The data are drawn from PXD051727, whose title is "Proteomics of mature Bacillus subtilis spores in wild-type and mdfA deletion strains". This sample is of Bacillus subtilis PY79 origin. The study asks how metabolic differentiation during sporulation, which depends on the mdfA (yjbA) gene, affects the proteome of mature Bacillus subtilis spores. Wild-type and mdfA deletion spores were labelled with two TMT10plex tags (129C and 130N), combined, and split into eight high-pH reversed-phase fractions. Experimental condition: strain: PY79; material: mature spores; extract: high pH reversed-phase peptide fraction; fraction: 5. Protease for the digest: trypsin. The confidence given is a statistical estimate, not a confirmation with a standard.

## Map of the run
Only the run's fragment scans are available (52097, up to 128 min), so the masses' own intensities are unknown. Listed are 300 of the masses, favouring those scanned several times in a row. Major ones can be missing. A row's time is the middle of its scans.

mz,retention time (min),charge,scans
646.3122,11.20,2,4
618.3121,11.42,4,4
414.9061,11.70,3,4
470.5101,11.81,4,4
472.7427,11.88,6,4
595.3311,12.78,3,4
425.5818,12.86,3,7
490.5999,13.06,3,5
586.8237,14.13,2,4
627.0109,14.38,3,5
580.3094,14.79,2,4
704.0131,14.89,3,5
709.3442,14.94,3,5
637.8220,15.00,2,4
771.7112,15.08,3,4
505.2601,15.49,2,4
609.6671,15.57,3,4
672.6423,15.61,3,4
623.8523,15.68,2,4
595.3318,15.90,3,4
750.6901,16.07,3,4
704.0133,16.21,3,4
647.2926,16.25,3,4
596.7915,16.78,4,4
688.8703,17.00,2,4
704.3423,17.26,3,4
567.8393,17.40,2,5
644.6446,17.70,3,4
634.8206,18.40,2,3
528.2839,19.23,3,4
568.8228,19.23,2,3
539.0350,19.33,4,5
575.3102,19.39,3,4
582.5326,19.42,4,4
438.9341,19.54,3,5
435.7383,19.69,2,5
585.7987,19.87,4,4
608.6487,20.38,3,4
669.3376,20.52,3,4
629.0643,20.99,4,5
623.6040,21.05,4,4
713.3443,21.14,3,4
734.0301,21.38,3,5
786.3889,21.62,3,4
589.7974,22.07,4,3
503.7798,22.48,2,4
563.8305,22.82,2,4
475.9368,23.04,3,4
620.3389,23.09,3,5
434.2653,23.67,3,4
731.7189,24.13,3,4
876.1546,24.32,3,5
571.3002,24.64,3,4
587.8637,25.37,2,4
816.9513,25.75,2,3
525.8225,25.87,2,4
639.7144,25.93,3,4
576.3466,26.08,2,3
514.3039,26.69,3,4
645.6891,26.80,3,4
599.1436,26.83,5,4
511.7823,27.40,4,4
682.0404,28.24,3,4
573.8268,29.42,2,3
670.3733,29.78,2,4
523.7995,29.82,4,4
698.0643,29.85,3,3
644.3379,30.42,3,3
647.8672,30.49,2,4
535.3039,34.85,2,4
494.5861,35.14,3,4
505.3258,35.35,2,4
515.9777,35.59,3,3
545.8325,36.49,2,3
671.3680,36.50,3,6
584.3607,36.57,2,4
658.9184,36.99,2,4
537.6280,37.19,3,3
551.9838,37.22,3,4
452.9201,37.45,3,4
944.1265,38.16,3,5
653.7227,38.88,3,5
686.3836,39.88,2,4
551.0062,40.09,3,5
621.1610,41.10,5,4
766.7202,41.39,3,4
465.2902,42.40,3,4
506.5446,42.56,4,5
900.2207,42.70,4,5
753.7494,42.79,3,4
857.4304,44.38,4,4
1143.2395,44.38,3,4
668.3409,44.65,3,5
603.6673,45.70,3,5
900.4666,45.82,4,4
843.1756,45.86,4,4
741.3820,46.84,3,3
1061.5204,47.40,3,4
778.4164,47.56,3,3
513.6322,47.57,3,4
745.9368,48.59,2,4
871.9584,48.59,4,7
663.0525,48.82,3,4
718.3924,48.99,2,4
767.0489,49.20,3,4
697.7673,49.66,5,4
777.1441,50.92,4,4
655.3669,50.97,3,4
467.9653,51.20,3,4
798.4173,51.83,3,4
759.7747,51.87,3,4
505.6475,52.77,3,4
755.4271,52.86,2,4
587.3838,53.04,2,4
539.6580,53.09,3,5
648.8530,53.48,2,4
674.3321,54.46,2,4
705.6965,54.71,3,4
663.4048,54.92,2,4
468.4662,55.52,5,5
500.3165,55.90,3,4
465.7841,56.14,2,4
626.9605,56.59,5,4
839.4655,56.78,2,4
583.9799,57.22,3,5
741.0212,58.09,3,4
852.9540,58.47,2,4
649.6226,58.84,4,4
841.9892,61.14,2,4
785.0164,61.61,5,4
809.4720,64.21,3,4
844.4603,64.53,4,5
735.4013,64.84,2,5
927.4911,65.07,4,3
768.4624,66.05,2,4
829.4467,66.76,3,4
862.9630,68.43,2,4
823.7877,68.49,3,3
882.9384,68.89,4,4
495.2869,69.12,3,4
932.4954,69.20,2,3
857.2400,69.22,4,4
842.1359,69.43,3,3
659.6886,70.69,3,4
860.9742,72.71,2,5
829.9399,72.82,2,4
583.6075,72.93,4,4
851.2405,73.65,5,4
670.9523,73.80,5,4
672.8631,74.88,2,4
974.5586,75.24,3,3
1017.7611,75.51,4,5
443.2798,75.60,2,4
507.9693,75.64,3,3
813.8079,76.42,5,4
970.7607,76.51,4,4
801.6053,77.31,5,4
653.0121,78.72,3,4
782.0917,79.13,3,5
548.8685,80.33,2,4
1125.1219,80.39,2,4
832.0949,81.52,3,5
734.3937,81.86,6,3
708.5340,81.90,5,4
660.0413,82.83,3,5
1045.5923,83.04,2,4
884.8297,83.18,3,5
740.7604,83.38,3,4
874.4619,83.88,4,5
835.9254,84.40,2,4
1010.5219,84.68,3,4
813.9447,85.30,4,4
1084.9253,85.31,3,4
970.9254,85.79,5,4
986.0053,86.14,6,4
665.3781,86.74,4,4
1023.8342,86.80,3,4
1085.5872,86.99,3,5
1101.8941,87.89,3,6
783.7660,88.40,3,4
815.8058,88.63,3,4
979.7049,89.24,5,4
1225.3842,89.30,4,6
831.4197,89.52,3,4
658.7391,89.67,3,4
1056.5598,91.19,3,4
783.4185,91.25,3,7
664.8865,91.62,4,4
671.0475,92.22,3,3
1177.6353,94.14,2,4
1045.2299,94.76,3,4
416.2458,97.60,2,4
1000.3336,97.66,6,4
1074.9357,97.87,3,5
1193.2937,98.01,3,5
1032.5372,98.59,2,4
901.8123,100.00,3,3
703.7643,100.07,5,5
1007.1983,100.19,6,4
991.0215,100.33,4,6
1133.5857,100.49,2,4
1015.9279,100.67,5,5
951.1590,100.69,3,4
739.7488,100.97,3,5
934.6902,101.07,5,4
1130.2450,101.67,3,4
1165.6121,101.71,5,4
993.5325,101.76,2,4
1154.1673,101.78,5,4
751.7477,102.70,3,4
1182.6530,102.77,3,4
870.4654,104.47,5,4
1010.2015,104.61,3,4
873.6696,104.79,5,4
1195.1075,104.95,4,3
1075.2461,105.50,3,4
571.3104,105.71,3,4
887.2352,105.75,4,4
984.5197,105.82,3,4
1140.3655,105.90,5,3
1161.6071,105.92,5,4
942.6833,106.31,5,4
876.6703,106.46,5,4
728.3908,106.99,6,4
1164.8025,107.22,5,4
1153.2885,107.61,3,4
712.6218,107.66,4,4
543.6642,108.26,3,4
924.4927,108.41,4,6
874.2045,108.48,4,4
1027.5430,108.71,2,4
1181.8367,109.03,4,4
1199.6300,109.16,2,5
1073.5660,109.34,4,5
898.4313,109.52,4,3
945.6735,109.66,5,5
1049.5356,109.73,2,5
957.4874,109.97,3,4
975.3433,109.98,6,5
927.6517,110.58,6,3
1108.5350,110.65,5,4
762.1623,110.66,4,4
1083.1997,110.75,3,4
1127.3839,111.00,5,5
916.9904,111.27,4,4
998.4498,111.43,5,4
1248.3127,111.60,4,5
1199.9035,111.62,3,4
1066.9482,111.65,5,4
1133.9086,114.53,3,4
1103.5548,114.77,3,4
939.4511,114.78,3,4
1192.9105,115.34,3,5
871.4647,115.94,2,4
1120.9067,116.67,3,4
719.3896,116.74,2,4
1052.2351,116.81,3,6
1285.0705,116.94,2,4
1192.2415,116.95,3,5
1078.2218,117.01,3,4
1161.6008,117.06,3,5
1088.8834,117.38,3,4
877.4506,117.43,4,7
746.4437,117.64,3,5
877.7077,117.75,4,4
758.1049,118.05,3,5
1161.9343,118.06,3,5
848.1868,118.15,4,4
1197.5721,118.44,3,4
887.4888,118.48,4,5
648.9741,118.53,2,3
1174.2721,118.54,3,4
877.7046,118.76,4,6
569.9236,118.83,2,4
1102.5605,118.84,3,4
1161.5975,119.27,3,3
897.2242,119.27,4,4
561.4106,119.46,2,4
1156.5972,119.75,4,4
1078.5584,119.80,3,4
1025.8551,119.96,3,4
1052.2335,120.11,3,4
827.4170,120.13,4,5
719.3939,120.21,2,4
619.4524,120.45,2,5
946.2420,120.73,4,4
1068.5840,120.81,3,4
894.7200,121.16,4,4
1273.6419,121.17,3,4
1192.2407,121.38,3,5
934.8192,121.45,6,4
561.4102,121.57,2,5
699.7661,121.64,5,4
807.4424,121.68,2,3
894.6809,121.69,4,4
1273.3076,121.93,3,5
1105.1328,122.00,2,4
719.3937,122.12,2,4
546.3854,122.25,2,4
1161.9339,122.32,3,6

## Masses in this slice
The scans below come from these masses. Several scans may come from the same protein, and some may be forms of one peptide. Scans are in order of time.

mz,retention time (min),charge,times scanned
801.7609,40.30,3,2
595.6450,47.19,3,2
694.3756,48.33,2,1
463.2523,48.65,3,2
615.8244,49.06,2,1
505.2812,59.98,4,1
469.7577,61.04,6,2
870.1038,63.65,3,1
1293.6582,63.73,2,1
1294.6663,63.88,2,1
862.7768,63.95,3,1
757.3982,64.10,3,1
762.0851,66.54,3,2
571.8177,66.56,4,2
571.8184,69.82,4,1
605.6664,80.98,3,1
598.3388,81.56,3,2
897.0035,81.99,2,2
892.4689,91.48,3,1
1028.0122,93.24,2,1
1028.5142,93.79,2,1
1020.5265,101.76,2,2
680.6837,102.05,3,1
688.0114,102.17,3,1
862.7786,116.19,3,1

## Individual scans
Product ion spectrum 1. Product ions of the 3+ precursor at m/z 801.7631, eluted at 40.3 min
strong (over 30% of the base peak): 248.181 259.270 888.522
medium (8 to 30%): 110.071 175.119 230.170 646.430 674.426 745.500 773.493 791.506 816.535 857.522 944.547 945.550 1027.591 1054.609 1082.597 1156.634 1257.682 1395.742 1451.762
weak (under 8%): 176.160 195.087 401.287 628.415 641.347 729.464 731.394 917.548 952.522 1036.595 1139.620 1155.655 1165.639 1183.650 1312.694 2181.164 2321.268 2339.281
Assigned peaks: none
Top hit: unassigned

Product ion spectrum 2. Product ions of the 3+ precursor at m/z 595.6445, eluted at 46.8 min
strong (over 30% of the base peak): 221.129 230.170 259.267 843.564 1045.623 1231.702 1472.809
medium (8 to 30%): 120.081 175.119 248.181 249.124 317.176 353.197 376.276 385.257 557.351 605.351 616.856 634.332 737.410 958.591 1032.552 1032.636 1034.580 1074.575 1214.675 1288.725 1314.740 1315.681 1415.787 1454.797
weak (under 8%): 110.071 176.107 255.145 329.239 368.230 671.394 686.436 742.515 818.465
Assigned peaks: y1 (175.119), y3 (385.257), y4 (742.515), y5 (843.564), y6 (958.591), y7 (1045.623), y8 (1231.702), b2 (249.124), y3-NH3 (368.230), y8-NH3 (1214.675), y9-CH4SO (1314.740), y10-CH4SO (1415.787), y11-CH4SO (1472.809), a2 (221.129), int DTK(+229.16)P (671.394), imm(F) (120.081), cleaved tag (230.170)
Top hit: TFGTM(+15.99)WSDTK(+229.16)PIR (confident)
Source protein: Extracellular metalloprotease (mpr, P39790)

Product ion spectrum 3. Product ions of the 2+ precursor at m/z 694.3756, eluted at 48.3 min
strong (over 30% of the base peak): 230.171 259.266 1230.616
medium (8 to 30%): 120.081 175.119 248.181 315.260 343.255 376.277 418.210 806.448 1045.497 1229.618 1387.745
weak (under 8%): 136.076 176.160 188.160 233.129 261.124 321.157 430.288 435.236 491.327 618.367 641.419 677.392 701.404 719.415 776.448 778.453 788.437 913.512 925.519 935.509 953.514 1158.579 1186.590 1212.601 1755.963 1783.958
Assigned peaks: y1 (175.119), y3 (435.236), y9 (1045.497), b1 (343.255), b2 (430.288), b4 (618.367), b5 (719.415), b6 (806.448), b7 (953.514), y2-NH3 (321.157), y3-NH3 (418.210), b5-H2O (701.404), b6-H2O (788.437), b7-H2O (935.509), a1 (315.260), a6 (778.453), a7 (925.519), precursor (1387.745), imm(F) (120.081), imm(Y) (136.076), cleaved tag (230.171)
Top hit: (+229.16)-ISSTTSFPYR (confident)
Source protein: Extracellular metalloprotease (mpr, P39790)

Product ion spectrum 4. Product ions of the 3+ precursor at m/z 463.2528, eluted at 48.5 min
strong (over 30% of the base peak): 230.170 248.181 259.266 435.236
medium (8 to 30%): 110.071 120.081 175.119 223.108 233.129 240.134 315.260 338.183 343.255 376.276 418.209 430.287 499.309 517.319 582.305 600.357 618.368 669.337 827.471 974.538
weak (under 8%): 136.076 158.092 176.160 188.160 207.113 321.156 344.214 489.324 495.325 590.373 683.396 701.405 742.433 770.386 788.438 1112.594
Same neutral mass as scan 3, at another charge and at about the same time. Shared peaks include scan 3's b1, b2, b4, y1 and y3.
Assigned peaks: y1 (175.119), y2 (338.183), y3 (435.236), y4 (582.305), y5 (669.337), y6 (770.386), b1 (343.255), b2 (430.287), b3 (517.319), b4 (618.368), y1-NH3 (158.092), y2-NH3 (321.156), y3-NH3 (418.209), b3-H2O (499.309), b4-H2O (600.357), b5-H2O (701.405), b6-H2O (788.438), a1 (315.260), a3 (489.324), a4 (590.373), imm(F) (120.081), imm(Y) (136.076), cleaved tag (230.170)
Top hit: (+229.16)-ISSTTSFPYR (confident)
Source protein: Extracellular metalloprotease (mpr, P39790)

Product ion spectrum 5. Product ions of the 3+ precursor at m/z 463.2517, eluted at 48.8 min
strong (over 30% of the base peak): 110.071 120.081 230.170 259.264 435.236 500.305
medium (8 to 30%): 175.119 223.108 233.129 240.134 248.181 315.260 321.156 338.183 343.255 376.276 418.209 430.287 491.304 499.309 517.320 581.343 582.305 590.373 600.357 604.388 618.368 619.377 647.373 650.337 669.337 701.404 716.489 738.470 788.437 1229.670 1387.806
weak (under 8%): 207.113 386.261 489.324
Same precursor as scan 4 and at about the same time. Recurring here: scan 4's b2, b3, b4, y1, y2, y3, y4 and y5.
Assigned peaks: y1 (175.119), y2 (338.183), y3 (435.236), y4 (582.305), y5 (669.337), b1 (343.255), b2 (430.287), b3 (517.320), b4 (618.368), y2-NH3 (321.156), y3-NH3 (418.209), b3-H2O (499.309), b4-H2O (600.357), b5-H2O (701.404), b6-H2O (788.437), a1 (315.260), a3 (489.324), a4 (590.373), imm(F) (120.081), cleaved tag (230.170)
Top hit: (+229.16)-ISSTTSFPYR (confident)
Source protein: Extracellular metalloprotease (mpr, P39790)

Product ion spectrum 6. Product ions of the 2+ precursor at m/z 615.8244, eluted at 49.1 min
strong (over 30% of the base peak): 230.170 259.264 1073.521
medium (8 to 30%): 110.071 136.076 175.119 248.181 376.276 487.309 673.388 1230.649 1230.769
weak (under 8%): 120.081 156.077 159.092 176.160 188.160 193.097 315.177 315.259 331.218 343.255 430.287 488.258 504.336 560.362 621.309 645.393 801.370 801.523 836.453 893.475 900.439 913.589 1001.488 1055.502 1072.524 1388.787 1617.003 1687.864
Assigned peaks: y1 (175.119), y6 (801.370), y7 (900.439), b1 (331.218), b2 (430.287), b3 (487.309), b4 (673.388), b5 (836.453), b6 (893.475), a4 (645.393), precursor (1230.649), imm(Y) (136.076), imm(W) (159.092), cleaved tag (230.170)
Top hit: (+229.16)-TVGWYGYR (confident)
Source protein: Extracellular metalloprotease (mpr, P39790)

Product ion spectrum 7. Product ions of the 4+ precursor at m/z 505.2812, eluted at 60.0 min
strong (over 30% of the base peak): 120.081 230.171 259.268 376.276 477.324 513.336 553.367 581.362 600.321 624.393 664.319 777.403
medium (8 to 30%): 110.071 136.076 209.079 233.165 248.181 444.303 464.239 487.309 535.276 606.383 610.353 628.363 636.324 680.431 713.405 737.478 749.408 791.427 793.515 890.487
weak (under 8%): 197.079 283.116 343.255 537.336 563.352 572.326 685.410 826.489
Assigned peaks: y1 (376.276), y2 (513.336), y3 (628.363), y4 (791.427), b1 (343.255), b2 (444.303), b3 (581.362), b4 (680.431), b5 (793.515), y3-H2O (610.353), b3-H2O (563.352), a3 (553.367), imm(H) (110.071), imm(F) (120.081), imm(Y) (136.076), cleaved tag (230.171)
Top hit: (+229.16)-LTHVLFADTYN(+0.98)HK(+229.16) (confident)
Source protein: Protein IolH (iolH, P42418)

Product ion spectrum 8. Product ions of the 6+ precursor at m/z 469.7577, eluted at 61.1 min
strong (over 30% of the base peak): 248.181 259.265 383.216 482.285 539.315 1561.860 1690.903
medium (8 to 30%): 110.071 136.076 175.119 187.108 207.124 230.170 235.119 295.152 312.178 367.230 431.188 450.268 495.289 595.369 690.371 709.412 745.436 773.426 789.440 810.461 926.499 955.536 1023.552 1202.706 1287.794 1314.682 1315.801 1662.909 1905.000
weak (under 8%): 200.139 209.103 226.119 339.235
Assigned peaks: none
Top hit: unidentified

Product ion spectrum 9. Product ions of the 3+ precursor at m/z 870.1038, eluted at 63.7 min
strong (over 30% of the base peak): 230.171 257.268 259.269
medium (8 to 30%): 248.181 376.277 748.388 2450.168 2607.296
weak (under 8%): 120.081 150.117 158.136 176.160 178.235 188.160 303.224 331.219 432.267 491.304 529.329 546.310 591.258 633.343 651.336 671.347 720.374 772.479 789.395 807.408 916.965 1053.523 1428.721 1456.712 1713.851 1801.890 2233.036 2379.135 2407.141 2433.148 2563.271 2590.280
Assigned peaks: none
Top hit: no reliable match

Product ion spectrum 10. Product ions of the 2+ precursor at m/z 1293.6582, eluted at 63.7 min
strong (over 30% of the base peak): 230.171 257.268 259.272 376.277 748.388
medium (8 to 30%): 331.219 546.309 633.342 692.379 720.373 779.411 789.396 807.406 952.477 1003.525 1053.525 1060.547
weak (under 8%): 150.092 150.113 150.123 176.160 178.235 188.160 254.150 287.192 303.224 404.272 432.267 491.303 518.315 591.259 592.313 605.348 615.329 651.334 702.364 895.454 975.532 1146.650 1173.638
Assigned peaks: y1 (376.277), y2 (491.303), y3 (651.334), y4 (748.388), y5 (895.454), y6 (952.477), y7 (1053.525), b1 (331.219), b2 (432.267), b3 (546.309), b4 (633.342), b5 (720.373), b6 (807.406), b8 (1003.525), b9 (1060.547), b10 (1173.638), b4-H2O (615.329), b5-H2O (702.364), b6-H2O (789.396), a1 (303.224), a2 (404.272), a3 (518.315), a4 (605.348), a5 (692.379), a6 (779.411), a8 (975.532), int PVG (254.150), cleaved tag (230.171)
Top hit: (+229.16)-TTNSSSPVGLSSSVTGFPC(+57.02)DK(+229.16) (confident)
Source protein: Extracellular metalloprotease (mpr, P39790)

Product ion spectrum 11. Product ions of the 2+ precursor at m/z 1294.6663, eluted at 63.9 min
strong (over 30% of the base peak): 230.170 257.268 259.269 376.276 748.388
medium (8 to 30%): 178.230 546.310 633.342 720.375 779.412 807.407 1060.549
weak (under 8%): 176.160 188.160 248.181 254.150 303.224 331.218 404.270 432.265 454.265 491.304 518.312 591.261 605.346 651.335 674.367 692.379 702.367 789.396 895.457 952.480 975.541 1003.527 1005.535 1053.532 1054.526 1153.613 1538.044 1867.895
Assigned peaks: y1 (376.276), y2 (491.304), y3 (651.335), y4 (748.388), y5 (895.457), y6 (952.480), y7 (1053.532), b1 (331.218), b2 (432.265), b3 (546.310), b4 (633.342), b5 (720.375), b6 (807.407), b8 (1003.527), b9 (1060.549), b5-H2O (702.367), b6-H2O (789.396), a1 (303.224), a2 (404.270), a3 (518.312), a4 (605.346), a5 (692.379), a6 (779.412), int PVG (254.150), int PVGLS (454.265), cleaved tag (230.170)
Top hit: (+229.16)-TTNSSSPVGLSSSVTGFPC(+57.02)DK(+229.16) selected as M+2 (confident)
Source protein: Extracellular metalloprotease (mpr, P39790)

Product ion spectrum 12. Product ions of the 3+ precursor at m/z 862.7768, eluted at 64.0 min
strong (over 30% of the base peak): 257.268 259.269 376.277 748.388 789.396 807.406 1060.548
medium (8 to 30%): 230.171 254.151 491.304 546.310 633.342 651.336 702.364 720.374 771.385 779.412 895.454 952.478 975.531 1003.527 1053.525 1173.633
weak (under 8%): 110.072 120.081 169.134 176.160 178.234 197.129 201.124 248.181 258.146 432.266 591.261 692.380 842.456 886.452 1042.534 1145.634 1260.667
Same neutral mass as scan 10, at another charge and at about the same time. The peaks in common include that scan's b10, y1, y2, y3, y4, y5, y6 and y7.
Assigned peaks: y1 (376.277), y2 (491.304), y3 (651.336), y4 (748.388), y5 (895.454), y6 (952.478), y7 (1053.525), b2 (432.266), b3 (546.310), b4 (633.342), b5 (720.374), b6 (807.406), b8 (1003.527), b9 (1060.548), b10 (1173.633), b11 (1260.667), b5-H2O (702.364), b6-H2O (789.396), b7-H2O (886.452), b9-H2O (1042.534), a5 (692.380), a6 (779.412), a8 (975.531), a10 (1145.634), int PV-CO (169.134), int PV (197.129), int LS (201.124), int PVG (254.151), int GLS (258.146), imm(F) (120.081), cleaved tag (230.171)
Top hit: (+229.16)-TTNSSSPVGLSSSVTGFPC(+57.02)DK(+229.16) (confident)
Source protein: Extracellular metalloprotease (mpr, P39790)

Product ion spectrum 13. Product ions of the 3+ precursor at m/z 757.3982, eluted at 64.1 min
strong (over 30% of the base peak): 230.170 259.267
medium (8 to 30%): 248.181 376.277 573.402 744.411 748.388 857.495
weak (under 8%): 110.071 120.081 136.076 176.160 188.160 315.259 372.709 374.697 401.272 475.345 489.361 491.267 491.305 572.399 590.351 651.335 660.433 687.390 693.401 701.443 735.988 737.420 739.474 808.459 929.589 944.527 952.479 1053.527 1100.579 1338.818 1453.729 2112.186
Relative to scan 10, this peptide measures about 316.13 Da lighter. The peaks in common include scan 10's y1, y2, y3, y4, y6 and y7. Moved by the same mass: scan 10's b6 to 491.267 (b3 here), b8 to 687.390 (b5 here), b9 to 744.411 (b6 here), b10 to 857.495 (b7 here).
Assigned peaks: y1 (376.277), y2 (491.305), y3 (651.335), y4 (748.388), y4²⁺ (374.697), y6 (952.479), y7 (1053.527), b3 (491.267), b5 (687.390), b6 (744.411), b7 (857.495), b8 (944.527), b10-H2O (1100.579), imm(F) (120.081), cleaved tag (230.170)
Top hit: (+229.16)-SSSPVGLSSSVTGFPC(+57.02)DK(+229.16) (confident)
Source protein: Extracellular metalloprotease (mpr, P39790)

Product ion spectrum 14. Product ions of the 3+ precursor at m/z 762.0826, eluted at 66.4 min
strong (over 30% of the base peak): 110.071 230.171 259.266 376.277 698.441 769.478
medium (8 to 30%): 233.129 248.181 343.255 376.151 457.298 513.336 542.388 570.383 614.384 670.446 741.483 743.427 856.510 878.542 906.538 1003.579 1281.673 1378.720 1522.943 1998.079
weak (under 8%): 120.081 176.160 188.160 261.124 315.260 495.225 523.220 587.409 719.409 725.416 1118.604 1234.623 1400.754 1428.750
Assigned peaks: y1 (376.277), y2 (513.336), y3 (614.384), y4 (743.427), y5 (856.510), y7 (1118.604), y9 (1378.720), b1 (343.255), b2 (457.298), b3 (570.383), b4 (698.441), b5 (769.478), b6 (906.538), b9 (1281.673), b10 (1428.750), y4-H2O (725.416), a1 (315.260), a3 (542.388), a4 (670.446), a5 (741.483), a6 (878.542), a10 (1400.754), int PY-CO (233.129), int PY (261.124), int PYD (376.151), int PYDF (523.220), imm(H) (110.071), imm(F) (120.081), cleaved tag (230.171)
Top hit: (+229.16)-LNLQAHPYDFIETHK(+229.16) (probable)
Source protein: Protein IolH (iolH, P42418)

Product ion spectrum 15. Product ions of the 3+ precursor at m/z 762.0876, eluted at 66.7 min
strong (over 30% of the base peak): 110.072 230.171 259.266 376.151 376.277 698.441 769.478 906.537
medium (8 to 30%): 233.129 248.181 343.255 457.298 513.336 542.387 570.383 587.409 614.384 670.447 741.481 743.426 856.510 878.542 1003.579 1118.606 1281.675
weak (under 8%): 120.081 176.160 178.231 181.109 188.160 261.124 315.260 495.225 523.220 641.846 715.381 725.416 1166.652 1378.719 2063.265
The same precursor as scan 14 and at about the same time. Shared peaks include scan 14's b9, y1, y2, y3, y4, y5, y7 and y9.
Assigned peaks: y1 (376.277), y2 (513.336), y3 (614.384), y4 (743.426), y5 (856.510), y7 (1118.606), y9 (1378.719), b1 (343.255), b2 (457.298), b3 (570.383), b4 (698.441), b5 (769.478), b6 (906.537), b8 (1166.652), b9 (1281.675), y4-H2O (725.416), a1 (315.260), a3 (542.387), a4 (670.447), a5 (741.481), a6 (878.542), int PY-CO (233.129), int PY (261.124), int PYD (376.151), int PYDF (523.220), imm(H) (110.072), imm(F) (120.081), cleaved tag (230.171)
Top hit: (+229.16)-LNLQAHPYDFIETHK(+229.16) (confident)
Source protein: Protein IolH (iolH, P42418)

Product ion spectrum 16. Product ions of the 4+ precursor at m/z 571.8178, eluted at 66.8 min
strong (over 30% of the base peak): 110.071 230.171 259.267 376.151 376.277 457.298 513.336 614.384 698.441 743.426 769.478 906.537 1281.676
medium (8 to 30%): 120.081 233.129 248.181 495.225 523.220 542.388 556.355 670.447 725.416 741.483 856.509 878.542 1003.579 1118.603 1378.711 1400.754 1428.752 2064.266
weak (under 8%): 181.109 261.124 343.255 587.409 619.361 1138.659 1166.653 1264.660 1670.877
The same neutral mass as scan 15, at another charge and at about the same time. The peaks in common include that scan's b9, y1, y2, y3, y4, y5, y7 and y9.
Assigned peaks: y1 (376.277), y2 (513.336), y3 (614.384), y4 (743.426), y5 (856.509), y7 (1118.603), y9 (1378.711), b1 (343.255), b2 (457.298), b4 (698.441), b5 (769.478), b6 (906.537), b8 (1166.653), b9 (1281.676), b10 (1428.752), b12 (1670.877), y4-H2O (725.416), b9-NH3 (1264.660), a3 (542.388), a4 (670.447), a5 (741.483), a6 (878.542), a8 (1138.659), a10 (1400.754), int PY-CO (233.129), int PY (261.124), int PYD (376.151), int PYDF (523.220), imm(H) (110.071), imm(F) (120.081), cleaved tag (230.171)
Top hit: (+229.16)-LNLQAHPYDFIETHK(+229.16) (confident)
Source protein: Protein IolH (iolH, P42418)

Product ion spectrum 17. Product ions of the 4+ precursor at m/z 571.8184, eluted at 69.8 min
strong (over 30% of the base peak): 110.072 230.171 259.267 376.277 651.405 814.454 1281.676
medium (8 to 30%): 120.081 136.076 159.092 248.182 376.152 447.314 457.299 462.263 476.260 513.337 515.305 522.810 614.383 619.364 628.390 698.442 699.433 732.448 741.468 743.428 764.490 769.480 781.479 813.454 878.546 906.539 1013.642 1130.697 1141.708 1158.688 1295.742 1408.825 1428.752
The same precursor as scan 16, but 3 min later. Recurring here: scan 16's b5, b6, b9, b10, y1, y2, y3 and y4.
Assigned peaks: y1 (376.277), y2 (513.337), y3 (614.383), y4 (743.428), b2 (457.299), b4 (698.442), b5 (769.480), b6 (906.539), b9 (1281.676), b10 (1428.752), a6 (878.546), int PYD (376.152), imm(H) (110.072), imm(F) (120.081), imm(Y) (136.076), cleaved tag (230.171)
Top hit: (+229.16)-LNLQAHPYDFIETHK(+229.16) (confident)
Source protein: Protein IolH (iolH, P42418)
Probably co-isolated: (+229.16)-GLDIADHIGFAK(+229.16) (3+, m/z 572.33): y2 (447.314), b3 (515.305), b4 (628.390), y4 (651.405), y5 (764.490), b6 (814.454)

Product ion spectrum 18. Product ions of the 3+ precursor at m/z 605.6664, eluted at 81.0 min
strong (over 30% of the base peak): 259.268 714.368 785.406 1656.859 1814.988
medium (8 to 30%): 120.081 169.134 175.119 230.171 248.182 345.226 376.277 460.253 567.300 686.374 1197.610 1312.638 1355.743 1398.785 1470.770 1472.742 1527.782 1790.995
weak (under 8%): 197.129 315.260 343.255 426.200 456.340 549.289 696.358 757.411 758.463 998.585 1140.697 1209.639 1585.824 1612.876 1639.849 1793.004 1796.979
Assigned peaks: y1 (175.119), y3 (345.226), y4 (460.253), y14 (1472.742), b1 (343.255), b2 (456.340), b6 (758.463), b11 (1355.743), b12 (1470.770), b13 (1527.782), a1 (315.260), precursor (1814.988), imm(F) (120.081), cleaved tag (230.171)
Top hit: (+229.16)-LIASGSFVITDDGIR plus a sodium ion in place of a proton (+21.982 Da), site not determined (probable)
Source protein: Uncharacterized protein YitL (yitL, O06747)

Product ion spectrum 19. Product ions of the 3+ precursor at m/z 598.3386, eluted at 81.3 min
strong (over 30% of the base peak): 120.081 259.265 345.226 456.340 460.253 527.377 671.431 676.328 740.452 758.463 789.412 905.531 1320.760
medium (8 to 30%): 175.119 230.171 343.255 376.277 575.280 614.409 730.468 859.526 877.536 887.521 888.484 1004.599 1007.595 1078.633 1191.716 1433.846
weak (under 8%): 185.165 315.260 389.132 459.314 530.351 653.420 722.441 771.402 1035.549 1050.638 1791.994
Compared with scan 18, this peptide measures about 21.98 Da lighter. Recurring here: scan 18's b1, b2, b6, y1, y3 and y4.
Assigned peaks: y1 (175.119), y3 (345.226), y4 (460.253), y5 (575.280), y6 (676.328), y7 (789.412), y8 (888.484), y9 (1035.549), b1 (343.255), b2 (456.340), b3 (527.377), b4 (614.409), b5 (671.431), b6 (758.463), b7 (905.531), b8 (1004.599), y7-H2O (771.402), b5-H2O (653.420), b6-H2O (740.452), b7-H2O (887.521), a1 (315.260), a6 (730.468), a7 (877.536), int TDDG (389.132), imm(F) (120.081), cleaved tag (230.171)
Top hit: (+229.16)-LIASGSFVITDDGIR (confident)
Source protein: Uncharacterized protein YitL (yitL, O06747)

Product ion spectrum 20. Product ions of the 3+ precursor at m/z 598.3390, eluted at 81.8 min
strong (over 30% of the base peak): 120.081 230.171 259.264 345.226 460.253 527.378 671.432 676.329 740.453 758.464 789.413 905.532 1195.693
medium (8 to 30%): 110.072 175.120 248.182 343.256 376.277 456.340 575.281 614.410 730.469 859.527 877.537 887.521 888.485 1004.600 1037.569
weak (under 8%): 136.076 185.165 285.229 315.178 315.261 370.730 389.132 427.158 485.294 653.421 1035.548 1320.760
The same precursor as scan 19. Recurring here: scan 19's y1, y3, y4, y5, y6, y7, y8 and y9.
Assigned peaks: y1 (175.120), y3 (345.226), y4 (460.253), y5 (575.281), y6 (676.329), y7 (789.413), y8 (888.485), y9 (1035.548), b1 (343.256), b2 (456.340), b3 (527.378), b4 (614.410), b5 (671.432), b6 (758.464), b7 (905.532), b8 (1004.600), b5-H2O (653.421), b6-H2O (740.453), b7-H2O (887.521), a1 (315.261), a6 (730.469), a7 (877.537), int TDDG (389.132), imm(F) (120.081), cleaved tag (230.171)
Top hit: (+229.16)-LIASGSFVITDDGIR (confident)
Source protein: Uncharacterized protein YitL (yitL, O06747)

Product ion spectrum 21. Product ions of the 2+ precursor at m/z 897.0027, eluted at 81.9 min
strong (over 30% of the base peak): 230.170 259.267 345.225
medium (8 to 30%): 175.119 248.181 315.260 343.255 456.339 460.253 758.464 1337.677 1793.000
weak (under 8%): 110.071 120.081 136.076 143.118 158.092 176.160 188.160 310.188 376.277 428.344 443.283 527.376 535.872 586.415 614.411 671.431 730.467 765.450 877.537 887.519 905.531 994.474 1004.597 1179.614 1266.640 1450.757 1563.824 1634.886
The same neutral mass as scan 19, in a different charge state. Shared peaks include scan 19's b4, b5, b6, b7, b8, y1, y3 and y4.
Assigned peaks: y1 (175.119), y3 (345.225), y4 (460.253), y11 (1179.614), y12 (1266.640), y13 (1337.677), y14 (1450.757), b1 (343.255), b2 (456.339), b3 (527.376), b4 (614.411), b5 (671.431), b6 (758.464), b7 (905.531), b8 (1004.597), y1-NH3 (158.092), b7-H2O (887.519), a1 (315.260), a2 (428.344), a4 (586.415), a6 (730.467), a7 (877.537), precursor (1793.000), imm(F) (120.081), cleaved tag (230.170)
Top hit: (+229.16)-LIASGSFVITDDGIR (confident)
Source protein: Uncharacterized protein YitL (yitL, O06747)

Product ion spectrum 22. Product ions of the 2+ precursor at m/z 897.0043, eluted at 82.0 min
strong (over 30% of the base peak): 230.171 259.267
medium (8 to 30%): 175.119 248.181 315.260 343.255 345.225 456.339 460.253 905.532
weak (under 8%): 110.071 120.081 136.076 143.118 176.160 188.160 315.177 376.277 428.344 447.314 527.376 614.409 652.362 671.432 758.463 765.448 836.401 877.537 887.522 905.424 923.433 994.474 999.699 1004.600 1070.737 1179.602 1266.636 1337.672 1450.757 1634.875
Same neutral mass as scan 19, in a different charge state. The peaks in common include scan 19's b4, b5, b6, b7, b8, y1, y3 and y4.
Assigned peaks: y1 (175.119), y3 (345.225), y4 (460.253), y11 (1179.602), y12 (1266.636), y13 (1337.672), y14 (1450.757), b1 (343.255), b2 (456.339), b3 (527.376), b4 (614.409), b5 (671.432), b6 (758.463), b7 (905.532), b8 (1004.600), b7-H2O (887.522), a1 (315.260), a2 (428.344), a7 (877.537), imm(F) (120.081), cleaved tag (230.171)
Top hit: (+229.16)-LIASGSFVITDDGIR (confident)
Source protein: Uncharacterized protein YitL (yitL, O06747)

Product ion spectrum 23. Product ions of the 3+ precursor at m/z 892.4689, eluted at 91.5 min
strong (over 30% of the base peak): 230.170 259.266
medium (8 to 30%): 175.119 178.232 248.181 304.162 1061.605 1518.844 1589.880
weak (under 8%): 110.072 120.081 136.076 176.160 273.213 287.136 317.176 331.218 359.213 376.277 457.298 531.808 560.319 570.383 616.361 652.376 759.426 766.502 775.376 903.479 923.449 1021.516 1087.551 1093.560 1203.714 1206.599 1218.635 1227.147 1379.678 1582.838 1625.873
Assigned peaks: y1 (175.119), y2 (304.162), y6 (775.376), y8 (1021.516), y10 (1206.599), b1 (359.213), y2-NH3 (287.136), b5-CH4SO (1061.605), a1 (331.218), imm(F) (120.081), cleaved tag (230.170)
Top hit: (+229.16)-EM(+15.99)K(+229.16)FDGIATNAVFAWVDER selected as M+2 (probable)
Source protein: Protein IolH (iolH, P42418)

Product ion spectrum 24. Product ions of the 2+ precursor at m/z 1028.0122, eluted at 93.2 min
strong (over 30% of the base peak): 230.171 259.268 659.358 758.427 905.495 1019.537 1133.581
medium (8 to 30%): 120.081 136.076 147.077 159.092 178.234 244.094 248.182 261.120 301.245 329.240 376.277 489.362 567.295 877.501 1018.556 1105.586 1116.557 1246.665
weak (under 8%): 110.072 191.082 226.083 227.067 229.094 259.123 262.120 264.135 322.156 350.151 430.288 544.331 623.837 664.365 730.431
Assigned peaks: y1 (147.077), y2 (261.120), b1 (329.240), b2 (430.288), b3 (544.331), b4 (659.358), b5 (758.427), b6 (905.495), b7 (1019.537), b8 (1133.581), b9 (1246.665), y2-NH3 (244.094), b8-NH3 (1116.557), a1 (301.245), a5 (730.431), a6 (877.501), a8 (1105.586), int NN (229.094), int FN (262.120), int YW-CO (322.156), int YW (350.151), imm(F) (120.081), imm(Y) (136.076), imm(W) (159.092), cleaved tag (230.171)
Top hit: (+229.16)-VTNDVFNNIQYWANQ (confident)
Source protein: Extracellular metalloprotease (mpr, P39790)

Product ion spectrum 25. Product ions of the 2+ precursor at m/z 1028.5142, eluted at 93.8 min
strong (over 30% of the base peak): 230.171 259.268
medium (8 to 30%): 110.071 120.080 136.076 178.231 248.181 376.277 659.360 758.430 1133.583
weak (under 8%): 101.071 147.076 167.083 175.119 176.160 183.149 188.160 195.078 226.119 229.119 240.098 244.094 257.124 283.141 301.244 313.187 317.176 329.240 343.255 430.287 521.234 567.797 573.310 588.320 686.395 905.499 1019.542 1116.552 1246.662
Assigned peaks: y1 (147.076), b1 (329.240), b2 (430.287), b4 (659.360), b5 (758.430), b6 (905.499), b7 (1019.542), b8 (1133.583), b9 (1246.662), y2-NH3 (244.094), b8-NH3 (1116.552), a1 (301.244), imm(Q) (101.071), imm(F) (120.080), imm(Y) (136.076), cleaved tag (230.171)
Top hit: (+229.16)-VTNDVFNNIQYWANQ selected as M+1 (confident)
Source protein: Extracellular metalloprotease (mpr, P39790)

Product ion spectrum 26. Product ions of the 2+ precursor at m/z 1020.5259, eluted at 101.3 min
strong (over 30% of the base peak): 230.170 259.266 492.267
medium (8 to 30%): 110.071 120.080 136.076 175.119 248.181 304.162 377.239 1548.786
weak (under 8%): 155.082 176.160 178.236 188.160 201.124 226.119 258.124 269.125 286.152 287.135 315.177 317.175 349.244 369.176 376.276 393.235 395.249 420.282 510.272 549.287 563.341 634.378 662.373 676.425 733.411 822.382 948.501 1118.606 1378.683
Assigned peaks: y1 (175.119), y2 (304.162), y12 (1378.683), y14 (1548.786), b1 (377.239), b2 (492.267), b3 (549.287), b4 (662.373), b5 (733.411), b7 (948.501), b9 (1118.606), y2-H2O (286.152), y2-NH3 (287.135), a1 (349.244), a4 (634.378), imm(F) (120.080), cleaved tag (230.170)
Top hit: (+229.16)-FDGIATNAVFAWVDER (confident)
Source protein: Protein IolH (iolH, P42418)

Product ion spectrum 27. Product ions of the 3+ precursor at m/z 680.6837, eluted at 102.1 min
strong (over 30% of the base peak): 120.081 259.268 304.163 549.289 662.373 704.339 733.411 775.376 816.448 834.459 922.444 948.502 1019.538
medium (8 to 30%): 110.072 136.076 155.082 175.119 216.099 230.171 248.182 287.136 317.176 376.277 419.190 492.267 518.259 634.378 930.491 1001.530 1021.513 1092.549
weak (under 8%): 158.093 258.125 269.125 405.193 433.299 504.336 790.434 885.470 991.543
Same neutral mass as scan 26, in a different charge state. Shared peaks include that scan's b2, b3, b4, b5, b7, y1 and y2.
Assigned peaks: y1 (175.119), y2 (304.163), y3 (419.190), y4 (518.259), y5 (704.339), y6 (775.376), y7 (922.444), y8 (1021.513), y9 (1092.549), b2 (492.267), b3 (549.289), b4 (662.373), b5 (733.411), b6 (834.459), b7 (948.502), b8 (1019.538), y1-NH3 (158.093), y2-NH3 (287.136), b6-H2O (816.448), b7-H2O (930.491), b8-H2O (1001.530), a4 (634.378), a8 (991.543), int TN (216.099), int AW (258.125), int FAW (405.193), imm(F) (120.081), cleaved tag (230.171)
Top hit: (+229.16)-FDGIATNAVFAWVDER (confident)
Source protein: Protein IolH (iolH, P42418)

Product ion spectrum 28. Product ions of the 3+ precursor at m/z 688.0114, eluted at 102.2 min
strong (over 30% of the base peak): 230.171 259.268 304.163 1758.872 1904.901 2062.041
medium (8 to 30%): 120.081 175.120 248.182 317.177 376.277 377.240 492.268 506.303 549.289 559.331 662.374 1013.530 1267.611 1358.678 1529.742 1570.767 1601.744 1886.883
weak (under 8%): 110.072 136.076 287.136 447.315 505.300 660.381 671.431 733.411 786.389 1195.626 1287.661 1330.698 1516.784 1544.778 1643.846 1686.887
Assigned peaks: none
Top hit: not identified

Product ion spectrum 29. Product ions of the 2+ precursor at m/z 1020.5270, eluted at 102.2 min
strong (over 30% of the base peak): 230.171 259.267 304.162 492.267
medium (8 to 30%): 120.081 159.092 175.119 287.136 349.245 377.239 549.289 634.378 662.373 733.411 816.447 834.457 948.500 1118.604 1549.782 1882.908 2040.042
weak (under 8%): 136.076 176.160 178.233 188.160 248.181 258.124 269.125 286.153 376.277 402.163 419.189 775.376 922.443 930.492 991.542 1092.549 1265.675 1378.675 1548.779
The same precursor as scan 26. Recurring here: scan 26's b4, b5, b7, b9, y1, y2, y12 and y14.
Assigned peaks: y1 (175.119), y2 (304.162), y3 (419.189), y6 (775.376), y7 (922.443), y9 (1092.549), y12 (1378.675), y14 (1548.779), b1 (377.239), b2 (492.267), b3 (549.289), b4 (662.373), b5 (733.411), b6 (834.457), b7 (948.500), b9 (1118.604), b10 (1265.675), y2-H2O (286.153), y2-NH3 (287.136), y3-NH3 (402.163), b6-H2O (816.447), b7-H2O (930.492), a1 (349.245), a4 (634.378), precursor (2040.042), int AW (258.124), imm(F) (120.081), imm(W) (159.092), cleaved tag (230.171), y14 iso1 (1549.782)
Top hit: (+229.16)-FDGIATNAVFAWVDER (confident)
Source protein: Protein IolH (iolH, P42418)

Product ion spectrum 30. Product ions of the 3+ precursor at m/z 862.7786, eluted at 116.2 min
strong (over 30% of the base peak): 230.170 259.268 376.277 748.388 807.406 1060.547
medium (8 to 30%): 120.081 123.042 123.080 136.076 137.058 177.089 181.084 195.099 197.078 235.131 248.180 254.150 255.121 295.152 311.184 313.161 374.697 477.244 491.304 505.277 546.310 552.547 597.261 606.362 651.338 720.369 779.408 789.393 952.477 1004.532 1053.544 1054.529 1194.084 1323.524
The same precursor as scan 12, but 52 min later. The peaks in common include that scan's b5, b6, b9, y1, y2, y3, y4 and y6.
Assigned peaks: y1 (376.277), y2 (491.304), y3 (651.338), y4 (748.388), y4²⁺ (374.697), y6 (952.477), b3 (546.310), b5 (720.369), b6 (807.406), b9 (1060.547), b6-H2O (789.393), a6 (779.408), int PVG (254.150), imm(F) (120.081), cleaved tag (230.170)
Top hit: (+229.16)-TTNSSSPVGLSSSVTGFPC(+57.02)DK(+229.16) (confident)
Source protein: Extracellular metalloprotease (mpr, P39790)

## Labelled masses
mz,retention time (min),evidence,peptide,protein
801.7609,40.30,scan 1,unassigned,-
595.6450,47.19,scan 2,TFGTM(+15.99)WSDTK(+229.16)PIR,mpr
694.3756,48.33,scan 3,(+229.16)-ISSTTSFPYR,mpr
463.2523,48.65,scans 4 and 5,(+229.16)-ISSTTSFPYR,mpr
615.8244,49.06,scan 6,(+229.16)-TVGWYGYR,mpr
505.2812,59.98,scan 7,(+229.16)-LTHVLFADTYN(+0.98)HK(+229.16),iolH
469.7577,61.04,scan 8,unassigned,-
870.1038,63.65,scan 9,unassigned,-
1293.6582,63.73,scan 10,(+229.16)-TTNSSSPVGLSSSVTGFPC(+57.02)DK(+229.16),mpr
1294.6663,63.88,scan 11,(+229.16)-TTNSSSPVGLSSSVTGFPC(+57.02)DK(+229.16) selected as M+2,mpr
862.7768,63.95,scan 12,(+229.16)-TTNSSSPVGLSSSVTGFPC(+57.02)DK(+229.16),mpr
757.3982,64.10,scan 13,(+229.16)-SSSPVGLSSSVTGFPC(+57.02)DK(+229.16),mpr
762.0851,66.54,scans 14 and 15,(+229.16)-LNLQAHPYDFIETHK(+229.16),iolH
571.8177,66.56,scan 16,(+229.16)-LNLQAHPYDFIETHK(+229.16),iolH
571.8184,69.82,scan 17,(+229.16)-LNLQAHPYDFIETHK(+229.16),iolH
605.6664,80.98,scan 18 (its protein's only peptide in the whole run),"(+229.16)-LIASGSFVITDDGIR plus a sodium ion in place of a proton (+21.982 Da), site not determined",yitL (rests on one peptide)
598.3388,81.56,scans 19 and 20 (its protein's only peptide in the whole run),(+229.16)-LIASGSFVITDDGIR,yitL (rests on one peptide)
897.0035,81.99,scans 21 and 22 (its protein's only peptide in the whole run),(+229.16)-LIASGSFVITDDGIR,yitL (rests on one peptide)
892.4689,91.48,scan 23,(+229.16)-EM(+15.99)K(+229.16)FDGIATNAVFAWVDER selected as M+2,iolH
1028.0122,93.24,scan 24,(+229.16)-VTNDVFNNIQYWANQ,mpr
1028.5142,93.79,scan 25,(+229.16)-VTNDVFNNIQYWANQ selected as M+1,mpr
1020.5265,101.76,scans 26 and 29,(+229.16)-FDGIATNAVFAWVDER,iolH
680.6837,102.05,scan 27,(+229.16)-FDGIATNAVFAWVDER,iolH
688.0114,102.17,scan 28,unassigned,-
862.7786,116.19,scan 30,(+229.16)-TTNSSSPVGLSSSVTGFPC(+57.02)DK(+229.16),mpr

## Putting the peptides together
- Scans 2, 3, 4, 5, 6, 10, 11, 12, 13, 24, 25 and 30: 6 peptides of Extracellular metalloprotease (mpr, P39790). These scans cover residues 104-113, 208-249 and 299-313 of its 313 residues.
- Scans 7, 14, 15, 16, 17, 23, 26, 27 and 29: 4 peptides of Protein IolH (iolH, P42418). These scans cover residues 142-156, 200-212 and 252-270 of its 289 residues.